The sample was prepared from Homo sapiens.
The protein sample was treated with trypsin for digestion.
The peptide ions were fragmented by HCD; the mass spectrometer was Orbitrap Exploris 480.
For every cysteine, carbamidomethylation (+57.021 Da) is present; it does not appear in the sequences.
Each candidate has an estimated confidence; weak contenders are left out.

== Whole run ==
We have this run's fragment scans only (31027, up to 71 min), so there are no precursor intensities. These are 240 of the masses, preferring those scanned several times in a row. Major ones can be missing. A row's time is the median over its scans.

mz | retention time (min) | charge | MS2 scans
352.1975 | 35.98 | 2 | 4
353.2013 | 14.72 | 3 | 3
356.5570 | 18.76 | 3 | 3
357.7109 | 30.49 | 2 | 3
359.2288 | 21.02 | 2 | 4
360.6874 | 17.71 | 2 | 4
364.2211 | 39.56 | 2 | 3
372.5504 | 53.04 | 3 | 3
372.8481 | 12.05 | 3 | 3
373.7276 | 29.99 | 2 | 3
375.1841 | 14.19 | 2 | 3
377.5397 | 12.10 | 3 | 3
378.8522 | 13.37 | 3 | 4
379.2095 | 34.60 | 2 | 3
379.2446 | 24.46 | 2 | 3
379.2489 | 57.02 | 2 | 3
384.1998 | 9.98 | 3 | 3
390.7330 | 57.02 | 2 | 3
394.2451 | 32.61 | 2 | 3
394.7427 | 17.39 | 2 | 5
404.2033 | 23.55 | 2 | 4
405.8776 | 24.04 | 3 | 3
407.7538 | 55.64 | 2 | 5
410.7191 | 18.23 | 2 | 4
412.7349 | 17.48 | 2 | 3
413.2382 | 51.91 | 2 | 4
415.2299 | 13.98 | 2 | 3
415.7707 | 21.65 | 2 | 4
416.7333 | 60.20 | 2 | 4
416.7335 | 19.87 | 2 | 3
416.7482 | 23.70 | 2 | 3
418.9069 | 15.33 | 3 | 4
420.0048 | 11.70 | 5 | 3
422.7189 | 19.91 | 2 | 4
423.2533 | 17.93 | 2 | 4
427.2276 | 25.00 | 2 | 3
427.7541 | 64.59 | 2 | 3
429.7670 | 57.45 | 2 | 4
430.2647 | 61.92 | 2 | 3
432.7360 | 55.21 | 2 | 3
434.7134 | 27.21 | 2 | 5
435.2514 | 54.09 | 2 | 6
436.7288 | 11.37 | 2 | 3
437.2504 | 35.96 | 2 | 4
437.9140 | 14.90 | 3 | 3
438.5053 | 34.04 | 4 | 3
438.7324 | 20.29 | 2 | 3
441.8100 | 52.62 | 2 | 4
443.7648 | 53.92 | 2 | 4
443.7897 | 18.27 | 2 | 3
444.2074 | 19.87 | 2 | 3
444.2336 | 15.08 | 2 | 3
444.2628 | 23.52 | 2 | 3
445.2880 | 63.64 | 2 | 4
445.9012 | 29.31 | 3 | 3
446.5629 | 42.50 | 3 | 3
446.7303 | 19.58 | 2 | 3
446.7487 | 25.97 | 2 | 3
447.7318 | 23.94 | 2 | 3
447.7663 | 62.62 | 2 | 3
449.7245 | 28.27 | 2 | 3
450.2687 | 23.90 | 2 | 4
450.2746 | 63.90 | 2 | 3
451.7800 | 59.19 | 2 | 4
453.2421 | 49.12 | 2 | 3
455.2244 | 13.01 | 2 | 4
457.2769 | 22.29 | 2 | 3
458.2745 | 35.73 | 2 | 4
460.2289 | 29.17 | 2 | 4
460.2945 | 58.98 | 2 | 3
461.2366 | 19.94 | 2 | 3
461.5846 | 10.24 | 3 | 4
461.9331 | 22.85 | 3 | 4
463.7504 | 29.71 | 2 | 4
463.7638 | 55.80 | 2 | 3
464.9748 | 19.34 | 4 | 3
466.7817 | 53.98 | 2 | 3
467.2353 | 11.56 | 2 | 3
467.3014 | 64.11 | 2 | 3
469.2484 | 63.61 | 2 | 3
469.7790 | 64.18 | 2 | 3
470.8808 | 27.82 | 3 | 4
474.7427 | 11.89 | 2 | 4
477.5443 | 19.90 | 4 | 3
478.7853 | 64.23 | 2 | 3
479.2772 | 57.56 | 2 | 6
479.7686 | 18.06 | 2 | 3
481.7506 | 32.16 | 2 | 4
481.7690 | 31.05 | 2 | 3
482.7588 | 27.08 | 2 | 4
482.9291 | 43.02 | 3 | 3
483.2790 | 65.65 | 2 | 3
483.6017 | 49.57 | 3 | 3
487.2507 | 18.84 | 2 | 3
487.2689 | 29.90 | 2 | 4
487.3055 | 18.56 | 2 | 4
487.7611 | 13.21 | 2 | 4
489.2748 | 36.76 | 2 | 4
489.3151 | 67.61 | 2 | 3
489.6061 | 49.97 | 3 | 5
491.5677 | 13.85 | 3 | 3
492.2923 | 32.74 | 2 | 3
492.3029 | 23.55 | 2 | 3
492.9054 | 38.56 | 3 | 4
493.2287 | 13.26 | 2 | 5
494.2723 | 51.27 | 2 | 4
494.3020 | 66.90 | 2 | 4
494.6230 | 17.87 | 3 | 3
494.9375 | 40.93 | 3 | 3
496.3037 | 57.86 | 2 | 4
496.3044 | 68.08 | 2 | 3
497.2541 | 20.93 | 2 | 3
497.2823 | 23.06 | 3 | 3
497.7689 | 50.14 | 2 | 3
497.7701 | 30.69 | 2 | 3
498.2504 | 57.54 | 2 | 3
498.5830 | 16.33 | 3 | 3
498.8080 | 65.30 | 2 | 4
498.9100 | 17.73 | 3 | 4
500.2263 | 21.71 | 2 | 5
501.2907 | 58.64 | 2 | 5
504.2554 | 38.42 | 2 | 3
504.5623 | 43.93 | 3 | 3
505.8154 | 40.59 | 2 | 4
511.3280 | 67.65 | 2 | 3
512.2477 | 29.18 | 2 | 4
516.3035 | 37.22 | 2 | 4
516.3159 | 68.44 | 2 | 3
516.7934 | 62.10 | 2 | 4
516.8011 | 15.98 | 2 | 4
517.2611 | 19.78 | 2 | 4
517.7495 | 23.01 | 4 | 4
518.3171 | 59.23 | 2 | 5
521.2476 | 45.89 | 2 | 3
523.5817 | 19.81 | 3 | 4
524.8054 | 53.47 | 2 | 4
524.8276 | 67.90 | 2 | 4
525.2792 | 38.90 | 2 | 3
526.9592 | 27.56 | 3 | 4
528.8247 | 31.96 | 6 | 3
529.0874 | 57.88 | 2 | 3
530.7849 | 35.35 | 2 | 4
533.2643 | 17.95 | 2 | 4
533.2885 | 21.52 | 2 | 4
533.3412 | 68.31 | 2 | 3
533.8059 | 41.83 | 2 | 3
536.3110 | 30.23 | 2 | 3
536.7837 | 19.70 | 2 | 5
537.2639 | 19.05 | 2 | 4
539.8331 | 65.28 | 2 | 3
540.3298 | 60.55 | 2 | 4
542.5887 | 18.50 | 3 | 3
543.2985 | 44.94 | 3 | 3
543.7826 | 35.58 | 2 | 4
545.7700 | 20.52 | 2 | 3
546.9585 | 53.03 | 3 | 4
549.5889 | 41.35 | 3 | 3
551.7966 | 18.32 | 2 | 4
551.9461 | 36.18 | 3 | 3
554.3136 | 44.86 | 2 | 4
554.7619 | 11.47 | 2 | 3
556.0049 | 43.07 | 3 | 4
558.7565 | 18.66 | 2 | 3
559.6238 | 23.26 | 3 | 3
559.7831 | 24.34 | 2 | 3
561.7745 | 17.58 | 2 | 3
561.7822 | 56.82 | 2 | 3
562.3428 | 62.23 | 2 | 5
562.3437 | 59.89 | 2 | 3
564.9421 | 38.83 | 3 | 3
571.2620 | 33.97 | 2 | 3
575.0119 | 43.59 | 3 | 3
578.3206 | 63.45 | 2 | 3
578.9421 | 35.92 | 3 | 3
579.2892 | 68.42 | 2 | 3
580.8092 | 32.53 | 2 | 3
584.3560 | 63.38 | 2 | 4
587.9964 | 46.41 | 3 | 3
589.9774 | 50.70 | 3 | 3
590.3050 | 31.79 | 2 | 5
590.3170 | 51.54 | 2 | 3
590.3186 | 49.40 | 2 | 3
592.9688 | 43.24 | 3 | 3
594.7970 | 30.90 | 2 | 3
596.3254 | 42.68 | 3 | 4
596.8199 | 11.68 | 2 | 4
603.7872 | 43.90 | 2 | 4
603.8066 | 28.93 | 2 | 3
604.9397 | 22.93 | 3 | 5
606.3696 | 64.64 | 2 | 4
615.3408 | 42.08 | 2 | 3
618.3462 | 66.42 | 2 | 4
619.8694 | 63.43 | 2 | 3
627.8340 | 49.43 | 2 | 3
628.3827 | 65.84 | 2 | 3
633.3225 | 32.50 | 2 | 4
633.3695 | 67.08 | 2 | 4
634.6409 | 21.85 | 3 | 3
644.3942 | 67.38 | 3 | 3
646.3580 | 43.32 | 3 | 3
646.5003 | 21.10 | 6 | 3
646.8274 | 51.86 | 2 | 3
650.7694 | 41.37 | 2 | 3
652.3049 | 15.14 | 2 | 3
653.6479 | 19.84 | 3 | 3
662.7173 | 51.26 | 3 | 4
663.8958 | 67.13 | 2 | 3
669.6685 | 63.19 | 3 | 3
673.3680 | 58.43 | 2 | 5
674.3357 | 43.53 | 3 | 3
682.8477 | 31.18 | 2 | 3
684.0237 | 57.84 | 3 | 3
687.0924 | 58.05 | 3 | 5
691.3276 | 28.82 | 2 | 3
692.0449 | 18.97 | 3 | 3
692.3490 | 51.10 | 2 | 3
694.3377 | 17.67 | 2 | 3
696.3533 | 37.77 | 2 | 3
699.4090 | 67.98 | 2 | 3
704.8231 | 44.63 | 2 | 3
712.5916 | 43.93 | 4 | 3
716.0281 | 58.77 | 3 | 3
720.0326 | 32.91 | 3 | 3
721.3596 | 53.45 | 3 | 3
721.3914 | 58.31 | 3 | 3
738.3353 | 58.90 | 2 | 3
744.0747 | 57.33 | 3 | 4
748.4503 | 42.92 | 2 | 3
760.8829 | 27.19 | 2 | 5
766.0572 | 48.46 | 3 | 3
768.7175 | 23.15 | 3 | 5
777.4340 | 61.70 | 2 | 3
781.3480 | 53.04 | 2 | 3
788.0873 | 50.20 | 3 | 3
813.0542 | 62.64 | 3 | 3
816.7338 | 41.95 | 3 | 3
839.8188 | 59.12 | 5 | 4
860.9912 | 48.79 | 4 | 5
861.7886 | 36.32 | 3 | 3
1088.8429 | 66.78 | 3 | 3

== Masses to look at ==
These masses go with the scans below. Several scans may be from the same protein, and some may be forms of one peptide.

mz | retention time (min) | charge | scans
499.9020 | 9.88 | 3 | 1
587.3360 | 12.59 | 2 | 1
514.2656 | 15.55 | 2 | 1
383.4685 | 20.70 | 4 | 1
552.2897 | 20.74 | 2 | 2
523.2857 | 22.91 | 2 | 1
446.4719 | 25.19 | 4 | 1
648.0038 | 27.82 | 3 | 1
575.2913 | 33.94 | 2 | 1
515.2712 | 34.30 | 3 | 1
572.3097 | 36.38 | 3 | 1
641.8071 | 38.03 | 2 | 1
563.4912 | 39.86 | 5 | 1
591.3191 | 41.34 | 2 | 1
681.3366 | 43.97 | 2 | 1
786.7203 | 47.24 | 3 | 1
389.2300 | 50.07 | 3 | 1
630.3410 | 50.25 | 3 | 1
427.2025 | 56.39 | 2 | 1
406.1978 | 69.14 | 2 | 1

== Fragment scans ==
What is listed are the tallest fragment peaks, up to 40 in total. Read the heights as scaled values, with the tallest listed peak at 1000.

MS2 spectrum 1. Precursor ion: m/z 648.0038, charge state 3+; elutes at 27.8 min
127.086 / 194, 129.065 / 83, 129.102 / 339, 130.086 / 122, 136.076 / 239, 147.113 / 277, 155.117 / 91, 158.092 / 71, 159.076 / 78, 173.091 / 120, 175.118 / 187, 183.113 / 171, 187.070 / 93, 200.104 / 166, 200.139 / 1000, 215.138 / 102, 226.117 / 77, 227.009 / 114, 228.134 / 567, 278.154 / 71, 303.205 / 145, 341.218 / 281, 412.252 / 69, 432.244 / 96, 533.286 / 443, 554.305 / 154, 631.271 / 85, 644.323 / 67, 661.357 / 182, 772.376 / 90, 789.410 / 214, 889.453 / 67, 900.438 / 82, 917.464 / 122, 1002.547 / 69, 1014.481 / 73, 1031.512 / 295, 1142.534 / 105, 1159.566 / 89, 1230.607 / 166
Proposed sequence: NLIATAQAQNQQQTEGVK (firm, 99%)
Source protein: STAGA complex 65 subunit gamma (SUPT7L, O94864)
Peaks accounted for: 129.102 is y(1)-H2O, 130.086 is y(1)-NH3, 147.113 is y(1), 159.076 is internal EG-CO, 173.091 is internal AT, 187.070 is internal EG, 200.104 is internal AQ, 200.139 is a(2), 228.134 is b(2), 303.205 is y(3), 341.218 is b(3), 412.252 is b(4), 432.244 is y(4), 533.286 is y(5), 644.323 is y(6)-NH3, 661.357 is y(6), 772.376 is y(7)-NH3, 789.410 is y(7), 900.438 is y(8)-NH3, 917.464 is y(8), 1014.481 is y(9)-NH3, 1031.512 is y(9), 1142.534 is y(10)-NH3, 1159.566 is y(10), 1230.607 is y(11)

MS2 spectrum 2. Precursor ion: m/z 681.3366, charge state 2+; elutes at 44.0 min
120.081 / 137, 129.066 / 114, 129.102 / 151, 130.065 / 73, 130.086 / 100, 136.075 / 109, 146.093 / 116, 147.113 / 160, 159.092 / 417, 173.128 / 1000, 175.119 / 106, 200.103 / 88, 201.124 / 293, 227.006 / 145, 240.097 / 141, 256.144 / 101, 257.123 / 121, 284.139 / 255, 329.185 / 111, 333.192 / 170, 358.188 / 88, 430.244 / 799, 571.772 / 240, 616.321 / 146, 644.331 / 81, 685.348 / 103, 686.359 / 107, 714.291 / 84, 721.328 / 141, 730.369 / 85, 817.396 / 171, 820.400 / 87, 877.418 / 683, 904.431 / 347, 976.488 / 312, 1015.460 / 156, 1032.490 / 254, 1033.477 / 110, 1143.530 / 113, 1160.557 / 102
Proposed sequence: GAAWVGVCELSGR (firm, 99%)
Source protein: G patch domain and ankyrin repeat-containing protein 1 (GPANK1, O95872)
Peaks accounted for: 129.066 is b(2), 159.092 is imm W, 175.119 is y(1), 200.103 is b(3), 721.328 is y(6), 820.400 is y(7), 877.418 is y(8), 976.488 is y(9)

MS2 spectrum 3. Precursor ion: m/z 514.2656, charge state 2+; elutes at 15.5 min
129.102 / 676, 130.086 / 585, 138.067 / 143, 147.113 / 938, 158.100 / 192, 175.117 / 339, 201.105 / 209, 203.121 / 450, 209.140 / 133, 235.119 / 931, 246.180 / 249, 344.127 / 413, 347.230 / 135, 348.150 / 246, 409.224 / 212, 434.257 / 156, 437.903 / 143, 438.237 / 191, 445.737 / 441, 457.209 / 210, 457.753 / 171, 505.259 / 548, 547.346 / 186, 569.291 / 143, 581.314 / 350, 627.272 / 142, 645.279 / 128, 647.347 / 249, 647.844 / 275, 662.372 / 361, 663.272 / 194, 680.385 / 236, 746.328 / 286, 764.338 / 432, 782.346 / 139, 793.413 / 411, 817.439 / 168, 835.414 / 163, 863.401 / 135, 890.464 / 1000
Proposed sequence: HPMDLSTVK (firm, 99%)
Source protein: Bromodomain-containing protein 2 (BRD2, P25440) (or a close relative)
Peaks accounted for: 129.102 is y(1)-H2O, 130.086 is y(1)-NH3, 147.113 is y(1), 235.119 is b(2), 246.180 is y(2), 344.127 is internal PMD, 347.230 is y(3), 348.150 is b(3)-H2O, 434.257 is y(4), 445.737 is y(8)(2+), 457.209 is internal PMDL, 505.259 is p-H2O(2+), 547.346 is y(5), 662.372 is y(6), 764.338 is b(7)-H2O, 782.346 is b(7), 793.413 is y(7), 863.401 is b(8)-H2O, 890.464 is y(8)

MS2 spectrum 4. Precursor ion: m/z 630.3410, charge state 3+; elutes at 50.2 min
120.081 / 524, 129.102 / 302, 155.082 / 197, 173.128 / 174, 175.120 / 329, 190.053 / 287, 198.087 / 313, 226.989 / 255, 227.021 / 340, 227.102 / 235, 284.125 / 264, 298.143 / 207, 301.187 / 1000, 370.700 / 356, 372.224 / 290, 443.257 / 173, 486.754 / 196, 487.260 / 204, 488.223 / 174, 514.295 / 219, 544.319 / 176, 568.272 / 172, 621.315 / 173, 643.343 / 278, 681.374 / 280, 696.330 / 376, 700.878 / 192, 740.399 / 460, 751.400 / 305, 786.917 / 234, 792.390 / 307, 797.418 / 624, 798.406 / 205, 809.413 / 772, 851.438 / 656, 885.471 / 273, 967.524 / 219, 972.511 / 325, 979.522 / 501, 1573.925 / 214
Proposed sequence: LPGEGNAGLLGLGPEAAAPGK (firm, 99%)
Source protein: Bromodomain-containing protein 2 (BRD2, P25440)
Peaks accounted for: 129.102 is y(1)-H2O, 155.082 is internal PG, 227.102 is internal PE, 284.125 is internal PGE, 301.187 is y(3), 370.700 is y(8)(2+), 372.224 is y(4), 443.257 is y(5), 514.295 is y(6), 568.272 is b(6), 643.343 is y(7), 696.330 is b(8), 740.399 is y(8), 792.390 is b(9)-NH3, 797.418 is y(9), 809.413 is b(9), 967.524 is y(11), 979.522 is b(11)

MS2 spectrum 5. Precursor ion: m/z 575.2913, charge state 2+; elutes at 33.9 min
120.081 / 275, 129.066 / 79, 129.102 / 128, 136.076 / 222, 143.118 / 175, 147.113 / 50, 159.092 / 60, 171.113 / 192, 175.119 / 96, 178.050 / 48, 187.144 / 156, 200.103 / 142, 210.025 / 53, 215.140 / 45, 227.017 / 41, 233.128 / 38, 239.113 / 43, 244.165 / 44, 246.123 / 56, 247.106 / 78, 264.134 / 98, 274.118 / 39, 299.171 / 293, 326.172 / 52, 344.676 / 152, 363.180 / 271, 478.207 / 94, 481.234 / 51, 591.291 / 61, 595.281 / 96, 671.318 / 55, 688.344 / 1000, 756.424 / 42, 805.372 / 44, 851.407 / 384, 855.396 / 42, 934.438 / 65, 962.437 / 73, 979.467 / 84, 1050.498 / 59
Proposed sequence: VAQYPLDMGR (firm, 99%)
Source protein: SNW domain-containing protein 1 (SNW1, Q13573)
Peaks accounted for: 136.076 is imm Y, 143.118 is a(2), 171.113 is b(2), 175.119 is y(1), 200.103 is internal AQ, 299.171 is b(3), 326.172 is internal PLD, 344.676 is y(6)(2+), 363.180 is y(3), 478.207 is y(4), 481.234 is y(8)-H2O(2+), 591.291 is y(5), 671.318 is y(6)-NH3, 688.344 is y(6), 851.407 is y(7), 962.437 is y(8)-NH3, 979.467 is y(8), 1050.498 is y(9)

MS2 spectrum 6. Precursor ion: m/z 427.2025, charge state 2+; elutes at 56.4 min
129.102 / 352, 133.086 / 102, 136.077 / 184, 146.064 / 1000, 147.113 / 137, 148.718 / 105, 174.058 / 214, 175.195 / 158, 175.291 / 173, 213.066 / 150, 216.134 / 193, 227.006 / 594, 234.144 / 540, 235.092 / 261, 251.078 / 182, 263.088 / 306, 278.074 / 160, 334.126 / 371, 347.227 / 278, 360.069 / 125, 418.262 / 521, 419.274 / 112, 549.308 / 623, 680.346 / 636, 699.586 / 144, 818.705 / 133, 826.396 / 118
Proposed sequence: (ac)-MMMALSK (firm, 99%)
Source protein: SWI/SNF-related matrix-associated actin-dependent regulator of chromatin subfamily B member 1 (SMARCB1, Q12824)
Peaks accounted for: 129.102 is y(1)-H2O, 146.064 is a(1), 147.113 is y(1), 174.058 is b(1), 216.134 is y(2)-H2O, 234.144 is y(2), 235.092 is internal MM-CO, 263.088 is internal MM, 334.126 is internal MMA, 347.227 is y(3), 418.262 is y(4), 549.308 is y(5), 680.346 is y(6)

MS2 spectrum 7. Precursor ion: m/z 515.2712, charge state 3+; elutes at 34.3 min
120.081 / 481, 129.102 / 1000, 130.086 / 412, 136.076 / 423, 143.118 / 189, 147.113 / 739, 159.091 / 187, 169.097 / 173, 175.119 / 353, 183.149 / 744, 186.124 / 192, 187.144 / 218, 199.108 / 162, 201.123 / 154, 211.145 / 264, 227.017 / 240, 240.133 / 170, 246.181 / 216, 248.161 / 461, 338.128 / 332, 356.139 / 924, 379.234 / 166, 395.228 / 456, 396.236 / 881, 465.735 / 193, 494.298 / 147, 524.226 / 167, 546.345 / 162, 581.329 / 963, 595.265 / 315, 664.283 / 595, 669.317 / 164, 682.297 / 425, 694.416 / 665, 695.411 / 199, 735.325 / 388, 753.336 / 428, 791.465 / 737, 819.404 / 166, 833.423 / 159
Proposed sequence: SMHPAASAPLSVFTK (firm, 99%)
Source protein: Transcription initiation factor TFIID subunit 2 (TAF2, Q6P1X5)
Peaks accounted for: 120.081 is imm F, 129.102 is y(1)-H2O, 130.086 is y(1)-NH3, 147.113 is y(1), 169.097 is internal PA, 183.149 is internal PL-CO, 201.123 is internal LS, 211.145 is internal PL, 240.133 is internal PAA, 248.161 is y(2), 338.128 is b(3)-H2O, 356.139 is b(3), 395.228 is y(3), 396.236 is y(7)(2+), 494.298 is y(4), 524.226 is b(5), 581.329 is y(5), 595.265 is b(6), 664.283 is b(7)-H2O, 682.297 is b(7), 694.416 is y(6), 735.325 is b(8)-H2O, 753.336 is b(8), 791.465 is y(7)

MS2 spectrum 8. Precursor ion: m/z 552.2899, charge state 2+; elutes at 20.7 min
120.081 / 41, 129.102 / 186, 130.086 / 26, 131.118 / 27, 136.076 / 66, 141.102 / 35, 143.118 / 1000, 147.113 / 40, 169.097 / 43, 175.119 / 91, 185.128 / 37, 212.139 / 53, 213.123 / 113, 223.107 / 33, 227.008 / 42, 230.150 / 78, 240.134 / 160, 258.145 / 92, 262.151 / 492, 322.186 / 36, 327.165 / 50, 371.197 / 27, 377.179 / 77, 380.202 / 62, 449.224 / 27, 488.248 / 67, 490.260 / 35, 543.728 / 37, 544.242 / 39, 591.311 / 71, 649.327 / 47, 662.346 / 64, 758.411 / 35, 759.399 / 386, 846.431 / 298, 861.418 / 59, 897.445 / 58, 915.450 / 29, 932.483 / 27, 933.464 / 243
Proposed sequence: KELENLDSR (good, 90%)
Source protein: MutS protein homolog 5 (MSH5, O43196)
Peaks accounted for: 175.119 is y(1), 230.150 is a(2), 240.134 is b(2)-H2O, 258.145 is b(2), 262.151 is y(2), 377.179 is y(3), 490.260 is y(4), 846.431 is y(7)

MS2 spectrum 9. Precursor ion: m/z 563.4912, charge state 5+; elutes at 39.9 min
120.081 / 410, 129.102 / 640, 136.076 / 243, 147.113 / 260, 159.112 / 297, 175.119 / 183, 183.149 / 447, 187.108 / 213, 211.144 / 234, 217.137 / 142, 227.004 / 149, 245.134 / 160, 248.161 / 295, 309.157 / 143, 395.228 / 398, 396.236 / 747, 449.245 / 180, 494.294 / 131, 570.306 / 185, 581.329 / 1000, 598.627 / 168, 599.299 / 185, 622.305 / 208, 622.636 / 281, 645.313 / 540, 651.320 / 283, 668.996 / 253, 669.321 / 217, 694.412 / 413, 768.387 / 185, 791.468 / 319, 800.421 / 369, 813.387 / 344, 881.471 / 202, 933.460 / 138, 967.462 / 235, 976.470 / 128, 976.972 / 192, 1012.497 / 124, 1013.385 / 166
Compared with scan 7, this peptide measures about 1269.63 Da heavier. Recurring here: that scan's y(1), y(2), y(3), y(4), y(5), y(6), y(7) and y(7)(2+).
Proposed sequence: KGTGKEQAPLEMSMHPAASAPLSVFTK (firm, 99%)
Source protein: Transcription initiation factor TFIID subunit 2 (TAF2, Q6P1X5)
Peaks accounted for: 120.081 is imm F, 129.102 is y(1)-H2O, 147.113 is y(1), 159.112 is internal SV-CO, 183.149 is internal PL-CO, 187.108 is internal SV, 211.144 is internal PL, 248.161 is y(2), 395.228 is y(3), 396.236 is y(7)(2+), 449.245 is b(9)(2+), 494.294 is y(4), 570.306 is b(11)(2+), 581.329 is y(5), 598.627 is b(17)(3+), 622.305 is b(18)(3+), 622.636 is b(18)(3+)+i, 651.320 is b(19)(3+), 694.412 is y(6), 791.468 is y(7), 800.421 is b(8), 813.387 is b(15)(2+), 967.462 is b(19)-H2O(2+), 976.470 is b(19)(2+), 976.972 is b(19)(2+)+i

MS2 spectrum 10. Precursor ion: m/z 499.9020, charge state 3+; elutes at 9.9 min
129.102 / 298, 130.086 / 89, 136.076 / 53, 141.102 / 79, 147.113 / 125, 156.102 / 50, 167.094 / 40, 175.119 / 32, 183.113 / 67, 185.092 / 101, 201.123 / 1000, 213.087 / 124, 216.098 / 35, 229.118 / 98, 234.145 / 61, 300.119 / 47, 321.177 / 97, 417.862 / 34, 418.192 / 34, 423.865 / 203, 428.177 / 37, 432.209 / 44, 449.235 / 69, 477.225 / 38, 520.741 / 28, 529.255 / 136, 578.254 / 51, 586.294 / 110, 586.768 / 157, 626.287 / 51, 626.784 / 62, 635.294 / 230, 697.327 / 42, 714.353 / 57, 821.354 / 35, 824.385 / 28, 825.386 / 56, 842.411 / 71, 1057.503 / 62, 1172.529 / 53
Proposed sequence: DLPDSQQQHQSSK (firm, 99%)
Source protein: Bromodomain-containing protein 2 (BRD2, P25440)
Peaks accounted for: 129.102 is y(1)-H2O, 130.086 is y(1)-NH3, 147.113 is y(1), 185.092 is internal PD-CO, 201.123 is a(2), 213.087 is internal PD, 216.098 is internal SQ, 229.118 is b(2), 234.145 is y(2), 300.119 is internal PDS, 321.177 is y(3), 423.865 is y(11)(3+), 428.177 is internal PDSQ, 432.209 is y(4)-NH3, 449.235 is y(4), 477.225 is y(8)-NH3(2+), 520.741 is y(9)-NH3(2+), 529.255 is y(9)(2+), 578.254 is y(10)-NH3(2+), 586.294 is y(5), 586.768 is y(10)(2+), 626.287 is y(11)-H2O(2+), 626.784 is y(11)-NH3(2+), 635.294 is y(11)(2+), 697.327 is y(6)-NH3, 714.353 is y(6), 825.386 is y(7)-NH3, 842.411 is y(7), 1057.503 is y(9), 1172.529 is y(10)

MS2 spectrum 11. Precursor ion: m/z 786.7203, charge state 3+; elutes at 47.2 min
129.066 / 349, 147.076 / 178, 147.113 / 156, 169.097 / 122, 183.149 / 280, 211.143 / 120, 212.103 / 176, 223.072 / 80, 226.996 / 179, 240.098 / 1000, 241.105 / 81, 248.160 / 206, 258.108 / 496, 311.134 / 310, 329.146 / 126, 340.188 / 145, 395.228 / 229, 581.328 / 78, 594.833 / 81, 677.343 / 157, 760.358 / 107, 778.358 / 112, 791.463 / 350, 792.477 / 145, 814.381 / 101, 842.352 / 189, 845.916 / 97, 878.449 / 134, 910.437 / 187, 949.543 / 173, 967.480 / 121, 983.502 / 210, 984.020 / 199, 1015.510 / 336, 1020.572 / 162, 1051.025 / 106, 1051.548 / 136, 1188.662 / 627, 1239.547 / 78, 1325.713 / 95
Against scan 9, the neutral mass is about 455.28 Da lighter. Recurring here: that scan's y(1), y(2), y(3), y(5) and y(7).
Proposed sequence: EQAPLEM(ox)SMHPAASAPLSVFTK (fair, 65%) / EQAPLEMSM(ox)HPAASAPLSVFTK (speculative, 35%)
The site of the modification is ambiguous.
Source protein: Transcription initiation factor TFIID subunit 2 (TAF2, Q6P1X5)
Peaks accounted for, taking the likeliest candidate: 147.113 is y(1), 169.097 is internal AP, 183.149 is internal PL-CO, 211.143 is internal PL, 240.098 is b(2)-H2O, 248.160 is y(2), 258.108 is b(2), 311.134 is b(3)-H2O, 329.146 is b(3), 340.188 is internal PLE, 395.228 is y(3), 581.328 is y(5), 594.833 is y(12)(2+), 677.343 is y(19)(3+), 791.463 is y(7), 845.916 is y(16)(2+), 910.437 is y(17)(2+), 949.543 is y(9), 983.502 is y(19)-CH4SO(2+), 1015.510 is y(19)(2+), 1020.572 is y(10), 1051.025 is y(20)(2+), 1188.662 is y(12), 1325.713 is y(13)

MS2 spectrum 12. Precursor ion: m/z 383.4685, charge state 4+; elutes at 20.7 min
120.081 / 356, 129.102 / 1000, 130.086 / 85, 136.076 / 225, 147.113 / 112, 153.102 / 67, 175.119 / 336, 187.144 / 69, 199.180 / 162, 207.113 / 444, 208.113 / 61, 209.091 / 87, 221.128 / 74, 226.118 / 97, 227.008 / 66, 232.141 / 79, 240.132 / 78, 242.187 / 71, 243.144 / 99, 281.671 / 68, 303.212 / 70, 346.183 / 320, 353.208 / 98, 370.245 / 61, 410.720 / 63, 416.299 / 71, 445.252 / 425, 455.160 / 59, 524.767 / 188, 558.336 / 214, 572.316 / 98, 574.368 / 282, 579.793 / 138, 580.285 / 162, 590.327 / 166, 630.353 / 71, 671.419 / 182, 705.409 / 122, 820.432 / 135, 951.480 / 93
Proposed sequence: IIKQPMDMGTIKR (firm, 99%)
Source protein: Bromodomain-containing protein 2 (BRD2, P25440)
Peaks accounted for: 175.119 is y(1), 199.180 is a(2), 303.212 is y(2), 353.208 is y(6)(2+), 370.245 is internal IKQ, 410.720 is y(7)(2+), 416.299 is y(3), 524.767 is y(9)(2+), 574.368 is y(5), 579.793 is y(10)-H2O(2+), 580.285 is y(10)-NH3(2+), 705.409 is y(6), 820.432 is y(7), 951.480 is y(8)

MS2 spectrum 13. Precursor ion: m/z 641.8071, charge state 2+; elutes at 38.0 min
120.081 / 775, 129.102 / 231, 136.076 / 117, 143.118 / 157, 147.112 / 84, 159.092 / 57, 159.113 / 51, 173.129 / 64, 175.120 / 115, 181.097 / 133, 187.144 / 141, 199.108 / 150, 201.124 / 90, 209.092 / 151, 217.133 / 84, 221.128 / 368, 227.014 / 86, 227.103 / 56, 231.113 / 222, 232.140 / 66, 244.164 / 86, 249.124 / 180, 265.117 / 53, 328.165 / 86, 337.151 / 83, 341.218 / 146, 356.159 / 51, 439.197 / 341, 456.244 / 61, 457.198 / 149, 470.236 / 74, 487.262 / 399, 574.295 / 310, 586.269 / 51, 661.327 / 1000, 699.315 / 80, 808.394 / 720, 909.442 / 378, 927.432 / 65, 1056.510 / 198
Proposed sequence: EPFTFSSPASGR (firm, 99%)
Source protein: Transcription initiation factor TFIID subunit 2 (TAF2, Q6P1X5)
Peaks accounted for: 120.081 is imm F, 175.120 is y(1), 199.108 is a(2), 209.092 is b(2)-H2O, 221.128 is internal FT-CO, 227.103 is b(2), 231.113 is internal FT-H2O, 232.140 is y(2), 249.124 is internal FT, 356.159 is b(3)-H2O, 470.236 is y(5)-NH3, 487.262 is y(5), 574.295 is y(6), 661.327 is y(7), 808.394 is y(8), 909.442 is y(9), 1056.510 is y(10)

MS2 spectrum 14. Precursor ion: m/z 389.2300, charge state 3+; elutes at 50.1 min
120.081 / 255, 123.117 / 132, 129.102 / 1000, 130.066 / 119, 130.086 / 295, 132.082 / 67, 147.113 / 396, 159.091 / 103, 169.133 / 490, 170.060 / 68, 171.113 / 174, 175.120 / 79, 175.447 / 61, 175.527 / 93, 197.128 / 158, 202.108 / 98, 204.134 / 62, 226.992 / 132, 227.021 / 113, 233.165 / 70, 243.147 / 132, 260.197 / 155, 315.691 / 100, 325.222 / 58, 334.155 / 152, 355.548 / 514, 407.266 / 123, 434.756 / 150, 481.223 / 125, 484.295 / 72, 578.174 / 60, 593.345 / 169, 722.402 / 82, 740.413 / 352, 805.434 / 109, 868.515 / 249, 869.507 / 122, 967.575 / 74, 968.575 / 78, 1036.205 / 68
Proposed sequence: TPVKFWFLK (firm, 99%)
Source protein: UDP-glucose:glycoprotein glucosyltransferase 1 (UGGT1, Q9NYU2)
Peaks accounted for: 120.081 is imm F, 129.102 is y(1)-H2O, 130.086 is y(1)-NH3, 147.113 is y(1), 159.091 is imm W, 171.113 is a(2), 204.134 is y(3)(2+), 260.197 is y(2), 325.222 is internal PVK, 355.548 is y(8)(3+), 407.266 is y(3), 434.756 is y(6)(2+), 481.223 is internal FWF, 484.295 is y(7)(2+), 593.345 is y(4), 740.413 is y(5), 805.434 is internal PVKFWF, 868.515 is y(6), 967.575 is y(7), 968.575 is y(7)+i

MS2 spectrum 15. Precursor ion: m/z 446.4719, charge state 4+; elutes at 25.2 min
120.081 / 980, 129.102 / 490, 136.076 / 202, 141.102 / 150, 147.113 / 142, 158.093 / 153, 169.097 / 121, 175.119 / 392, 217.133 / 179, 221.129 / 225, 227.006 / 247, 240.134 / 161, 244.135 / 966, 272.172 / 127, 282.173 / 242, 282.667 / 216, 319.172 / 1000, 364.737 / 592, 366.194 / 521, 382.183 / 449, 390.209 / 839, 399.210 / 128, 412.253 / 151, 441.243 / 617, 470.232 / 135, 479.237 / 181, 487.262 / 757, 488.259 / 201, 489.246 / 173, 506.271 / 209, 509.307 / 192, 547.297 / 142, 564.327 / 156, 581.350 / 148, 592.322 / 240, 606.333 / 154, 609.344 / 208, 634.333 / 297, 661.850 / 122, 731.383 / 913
Proposed sequence: EKDKEPFTFSSPASGR (good, 90%)
Source protein: Transcription initiation factor TFIID subunit 2 (TAF2, Q6P1X5)
Peaks accounted for: 120.081 is imm F, 141.102 is internal PA-CO, 158.093 is y(1)-NH3, 169.097 is internal PA, 175.119 is y(1), 240.134 is b(2)-H2O, 244.135 is y(5)(2+), 319.172 is y(3), 390.209 is y(4), 470.232 is y(5)-NH3, 479.237 is b(8)-H2O(2+), 487.262 is y(5)

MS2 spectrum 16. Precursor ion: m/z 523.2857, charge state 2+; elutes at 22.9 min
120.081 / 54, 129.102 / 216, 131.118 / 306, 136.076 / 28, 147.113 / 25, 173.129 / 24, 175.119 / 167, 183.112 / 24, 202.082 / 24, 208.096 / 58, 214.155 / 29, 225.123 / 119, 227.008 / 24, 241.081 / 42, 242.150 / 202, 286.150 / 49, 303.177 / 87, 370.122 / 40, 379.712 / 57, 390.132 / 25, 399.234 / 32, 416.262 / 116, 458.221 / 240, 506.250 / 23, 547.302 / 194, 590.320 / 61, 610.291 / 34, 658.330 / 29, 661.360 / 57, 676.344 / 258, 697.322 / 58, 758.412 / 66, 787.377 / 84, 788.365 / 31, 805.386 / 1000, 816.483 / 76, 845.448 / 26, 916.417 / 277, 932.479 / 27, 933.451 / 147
Proposed sequence: LSSPATLNSR (good, 90%)
Source protein: Trypsin (P00761, Sus scrofa), a common contaminant
Peaks accounted for: 173.129 is a(2), 175.119 is y(1), 183.112 is b(2)-H2O, 379.712 is y(7)(2+), 590.320 is y(5), 661.360 is y(6), 758.412 is y(7), 845.448 is y(8), 932.479 is y(9)

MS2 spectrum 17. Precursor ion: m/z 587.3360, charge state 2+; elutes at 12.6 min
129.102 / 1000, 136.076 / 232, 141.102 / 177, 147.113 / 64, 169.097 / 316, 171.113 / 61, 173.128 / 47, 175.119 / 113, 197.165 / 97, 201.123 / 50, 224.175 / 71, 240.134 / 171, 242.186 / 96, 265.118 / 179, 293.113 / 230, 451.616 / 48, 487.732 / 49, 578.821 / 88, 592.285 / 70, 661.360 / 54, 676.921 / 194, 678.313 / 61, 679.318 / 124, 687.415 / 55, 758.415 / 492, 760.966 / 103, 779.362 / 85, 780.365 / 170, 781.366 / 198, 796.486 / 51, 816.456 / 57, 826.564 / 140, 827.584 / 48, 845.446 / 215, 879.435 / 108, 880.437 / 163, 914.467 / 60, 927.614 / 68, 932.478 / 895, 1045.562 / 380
Against scan 16, this peptide measures about 128.10 Da heavier. The peaks in common include scan 16's y(1), y(6), y(7), y(8) and y(9).
Proposed sequence: KLSSPATLNSR (good, 90%)
Source protein: Trypsin (P00761, Sus scrofa), a common contaminant
Peaks accounted for: 175.119 is y(1), 224.175 is b(2)-H2O, 242.186 is b(2), 578.821 is p-NH3(2+), 661.360 is y(6), 758.415 is y(7), 845.446 is y(8), 914.467 is y(9)-H2O, 932.478 is y(9), 1045.562 is y(10)

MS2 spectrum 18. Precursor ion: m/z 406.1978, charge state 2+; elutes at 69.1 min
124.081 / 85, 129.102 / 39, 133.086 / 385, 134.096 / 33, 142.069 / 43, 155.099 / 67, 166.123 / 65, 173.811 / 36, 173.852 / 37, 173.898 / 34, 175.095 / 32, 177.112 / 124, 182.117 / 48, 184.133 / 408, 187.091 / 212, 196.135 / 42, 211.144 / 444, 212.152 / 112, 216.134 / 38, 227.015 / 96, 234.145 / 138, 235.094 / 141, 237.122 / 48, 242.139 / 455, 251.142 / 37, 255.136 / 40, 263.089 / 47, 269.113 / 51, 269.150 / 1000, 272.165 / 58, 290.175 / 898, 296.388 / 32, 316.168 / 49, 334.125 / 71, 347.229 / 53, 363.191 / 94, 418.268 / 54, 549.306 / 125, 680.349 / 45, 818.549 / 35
Compared with scan 6, the neutral mass is about 42.01 Da lighter. Recurring here: that scan's y(2), y(3), y(4), y(5) and y(6).
Proposed sequence: MMMALSK (good, 90%)
Source protein: SWI/SNF-related matrix-associated actin-dependent regulator of chromatin subfamily B member 1 (SMARCB1, Q12824)
Peaks accounted for: 129.102 is y(1)-H2O, 216.134 is y(2)-H2O, 234.145 is y(2), 235.094 is a(2), 263.089 is b(2), 347.229 is y(3), 418.268 is y(4), 549.306 is y(5), 680.349 is y(6)

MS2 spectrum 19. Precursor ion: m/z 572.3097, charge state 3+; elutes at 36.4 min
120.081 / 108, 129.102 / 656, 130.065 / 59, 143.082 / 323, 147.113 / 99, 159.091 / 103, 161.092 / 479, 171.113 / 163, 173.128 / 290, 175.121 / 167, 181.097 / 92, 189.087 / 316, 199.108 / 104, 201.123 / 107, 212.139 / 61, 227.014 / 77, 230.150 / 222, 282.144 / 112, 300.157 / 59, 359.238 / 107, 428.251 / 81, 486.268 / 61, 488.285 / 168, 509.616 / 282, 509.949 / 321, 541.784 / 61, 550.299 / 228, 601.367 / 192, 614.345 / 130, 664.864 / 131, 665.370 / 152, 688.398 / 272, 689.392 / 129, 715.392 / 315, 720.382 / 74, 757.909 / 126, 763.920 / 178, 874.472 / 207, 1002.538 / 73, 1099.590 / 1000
Proposed sequence: STPTTKPQWSLELAR (firm, 99%)
Source protein: Transcription initiation factor TFIID subunit 2 (TAF2, Q6P1X5)
Peaks accounted for: 159.091 is imm W, 161.092 is a(2), 171.113 is internal TP-CO, 173.128 is internal SL-CO, 175.121 is y(1), 181.097 is internal TP-H2O, 189.087 is b(2), 199.108 is internal TP, 201.123 is internal SL, 212.139 is internal TK-H2O, 230.150 is internal TK, 300.157 is b(6)-NH3(2+), 359.238 is y(3), 428.251 is internal PTTK, 488.285 is y(4), 509.616 is y(13)(3+), 509.949 is y(13)(3+)+i, 541.784 is y(9)-NH3(2+), 550.299 is y(9)(2+), 601.367 is y(5), 614.345 is y(10)(2+), 664.864 is y(11)(2+), 665.370 is y(11)(2+)+i, 688.398 is y(6), 715.392 is y(12)(2+), 763.920 is y(13)(2+), 874.472 is y(7), 1002.538 is y(8), 1099.590 is y(9)

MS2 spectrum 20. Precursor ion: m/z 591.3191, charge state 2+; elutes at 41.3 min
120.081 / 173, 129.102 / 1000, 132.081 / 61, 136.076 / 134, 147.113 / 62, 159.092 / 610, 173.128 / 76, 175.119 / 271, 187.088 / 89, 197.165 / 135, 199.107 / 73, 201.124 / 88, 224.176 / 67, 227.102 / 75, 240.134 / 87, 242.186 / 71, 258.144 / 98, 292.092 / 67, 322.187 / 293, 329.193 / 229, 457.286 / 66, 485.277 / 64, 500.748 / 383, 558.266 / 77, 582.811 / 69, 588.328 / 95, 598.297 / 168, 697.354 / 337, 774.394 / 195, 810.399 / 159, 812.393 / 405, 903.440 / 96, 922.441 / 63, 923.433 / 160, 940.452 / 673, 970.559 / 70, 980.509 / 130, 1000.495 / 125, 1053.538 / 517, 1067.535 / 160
Proposed sequence: KLQDVFEFR (firm, 99%)
Source protein: Bromodomain-containing protein 2 (BRD2, P25440)
Peaks accounted for: 120.081 is imm F, 175.119 is y(1), 224.176 is b(2)-H2O, 242.186 is b(2), 322.187 is y(2), 485.277 is b(4), 582.811 is p-NH3(2+), 598.297 is y(4), 812.393 is y(6), 922.441 is y(7)-H2O, 923.433 is y(7)-NH3, 940.452 is y(7), 1053.538 is y(8)

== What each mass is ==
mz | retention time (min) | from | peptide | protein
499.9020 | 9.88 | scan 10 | DLPDSQQQHQSSK | BRD2
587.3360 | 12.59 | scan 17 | KLSSPATLNSR | Trypsin (P00761) of Sus scrofa, a contaminant
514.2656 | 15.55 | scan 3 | HPMDLSTVK | BRD2 (or a close relative)
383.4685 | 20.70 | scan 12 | IIKQPMDMGTIKR | BRD2
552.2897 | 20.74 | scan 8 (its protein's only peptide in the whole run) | KELENLDSR | MSH5 (rests on one peptide)
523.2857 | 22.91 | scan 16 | LSSPATLNSR | Trypsin (P00761) of Sus scrofa, a contaminant
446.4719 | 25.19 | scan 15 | EKDKEPFTFSSPASGR | TAF2
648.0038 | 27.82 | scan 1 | NLIATAQAQNQQQTEGVK | SUPT7L
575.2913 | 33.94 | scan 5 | VAQYPLDMGR | SNW1
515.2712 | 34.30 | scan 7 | SMHPAASAPLSVFTK | TAF2
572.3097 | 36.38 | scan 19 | STPTTKPQWSLELAR | TAF2
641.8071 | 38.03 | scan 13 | EPFTFSSPASGR | TAF2
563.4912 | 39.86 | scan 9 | KGTGKEQAPLEMSMHPAASAPLSVFTK | TAF2
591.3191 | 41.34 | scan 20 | KLQDVFEFR | BRD2
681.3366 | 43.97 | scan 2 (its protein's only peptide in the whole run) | GAAWVGVCELSGR | GPANK1 (rests on one peptide)
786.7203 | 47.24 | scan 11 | EQAPLEM(ox)SMHPAASAPLSVFTK (site uncertain) | TAF2
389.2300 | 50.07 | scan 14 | TPVKFWFLK | UGGT1
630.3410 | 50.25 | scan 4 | LPGEGNAGLLGLGPEAAAPGK | BRD2
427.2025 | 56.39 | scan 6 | (ac)-MMMALSK | SMARCB1
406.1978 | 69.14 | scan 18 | MMMALSK | SMARCB1

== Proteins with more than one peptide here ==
- Scans 3, 4, 10, 12 and 20: 5 peptides of Bromodomain-containing protein 2 (BRD2, P25440). These scans cover residues 11-31, 116-128, 330-342, 392-400 and 441-449 of its 801 residues. 1 of the peptides could also come from a close relative.
- Scans 7, 9, 11, 13, 15 and 19: 6 peptides of Transcription initiation factor TFIID subunit 2 (TAF2, Q6P1X5). These scans cover residues 1095-1136 and 1175-1190 of its 1199 residues.
- Scans 16 and 17: 2 peptides of Trypsin (P00761, Sus scrofa), a common contaminant. These scans cover residues 97-107 of its 231 residues.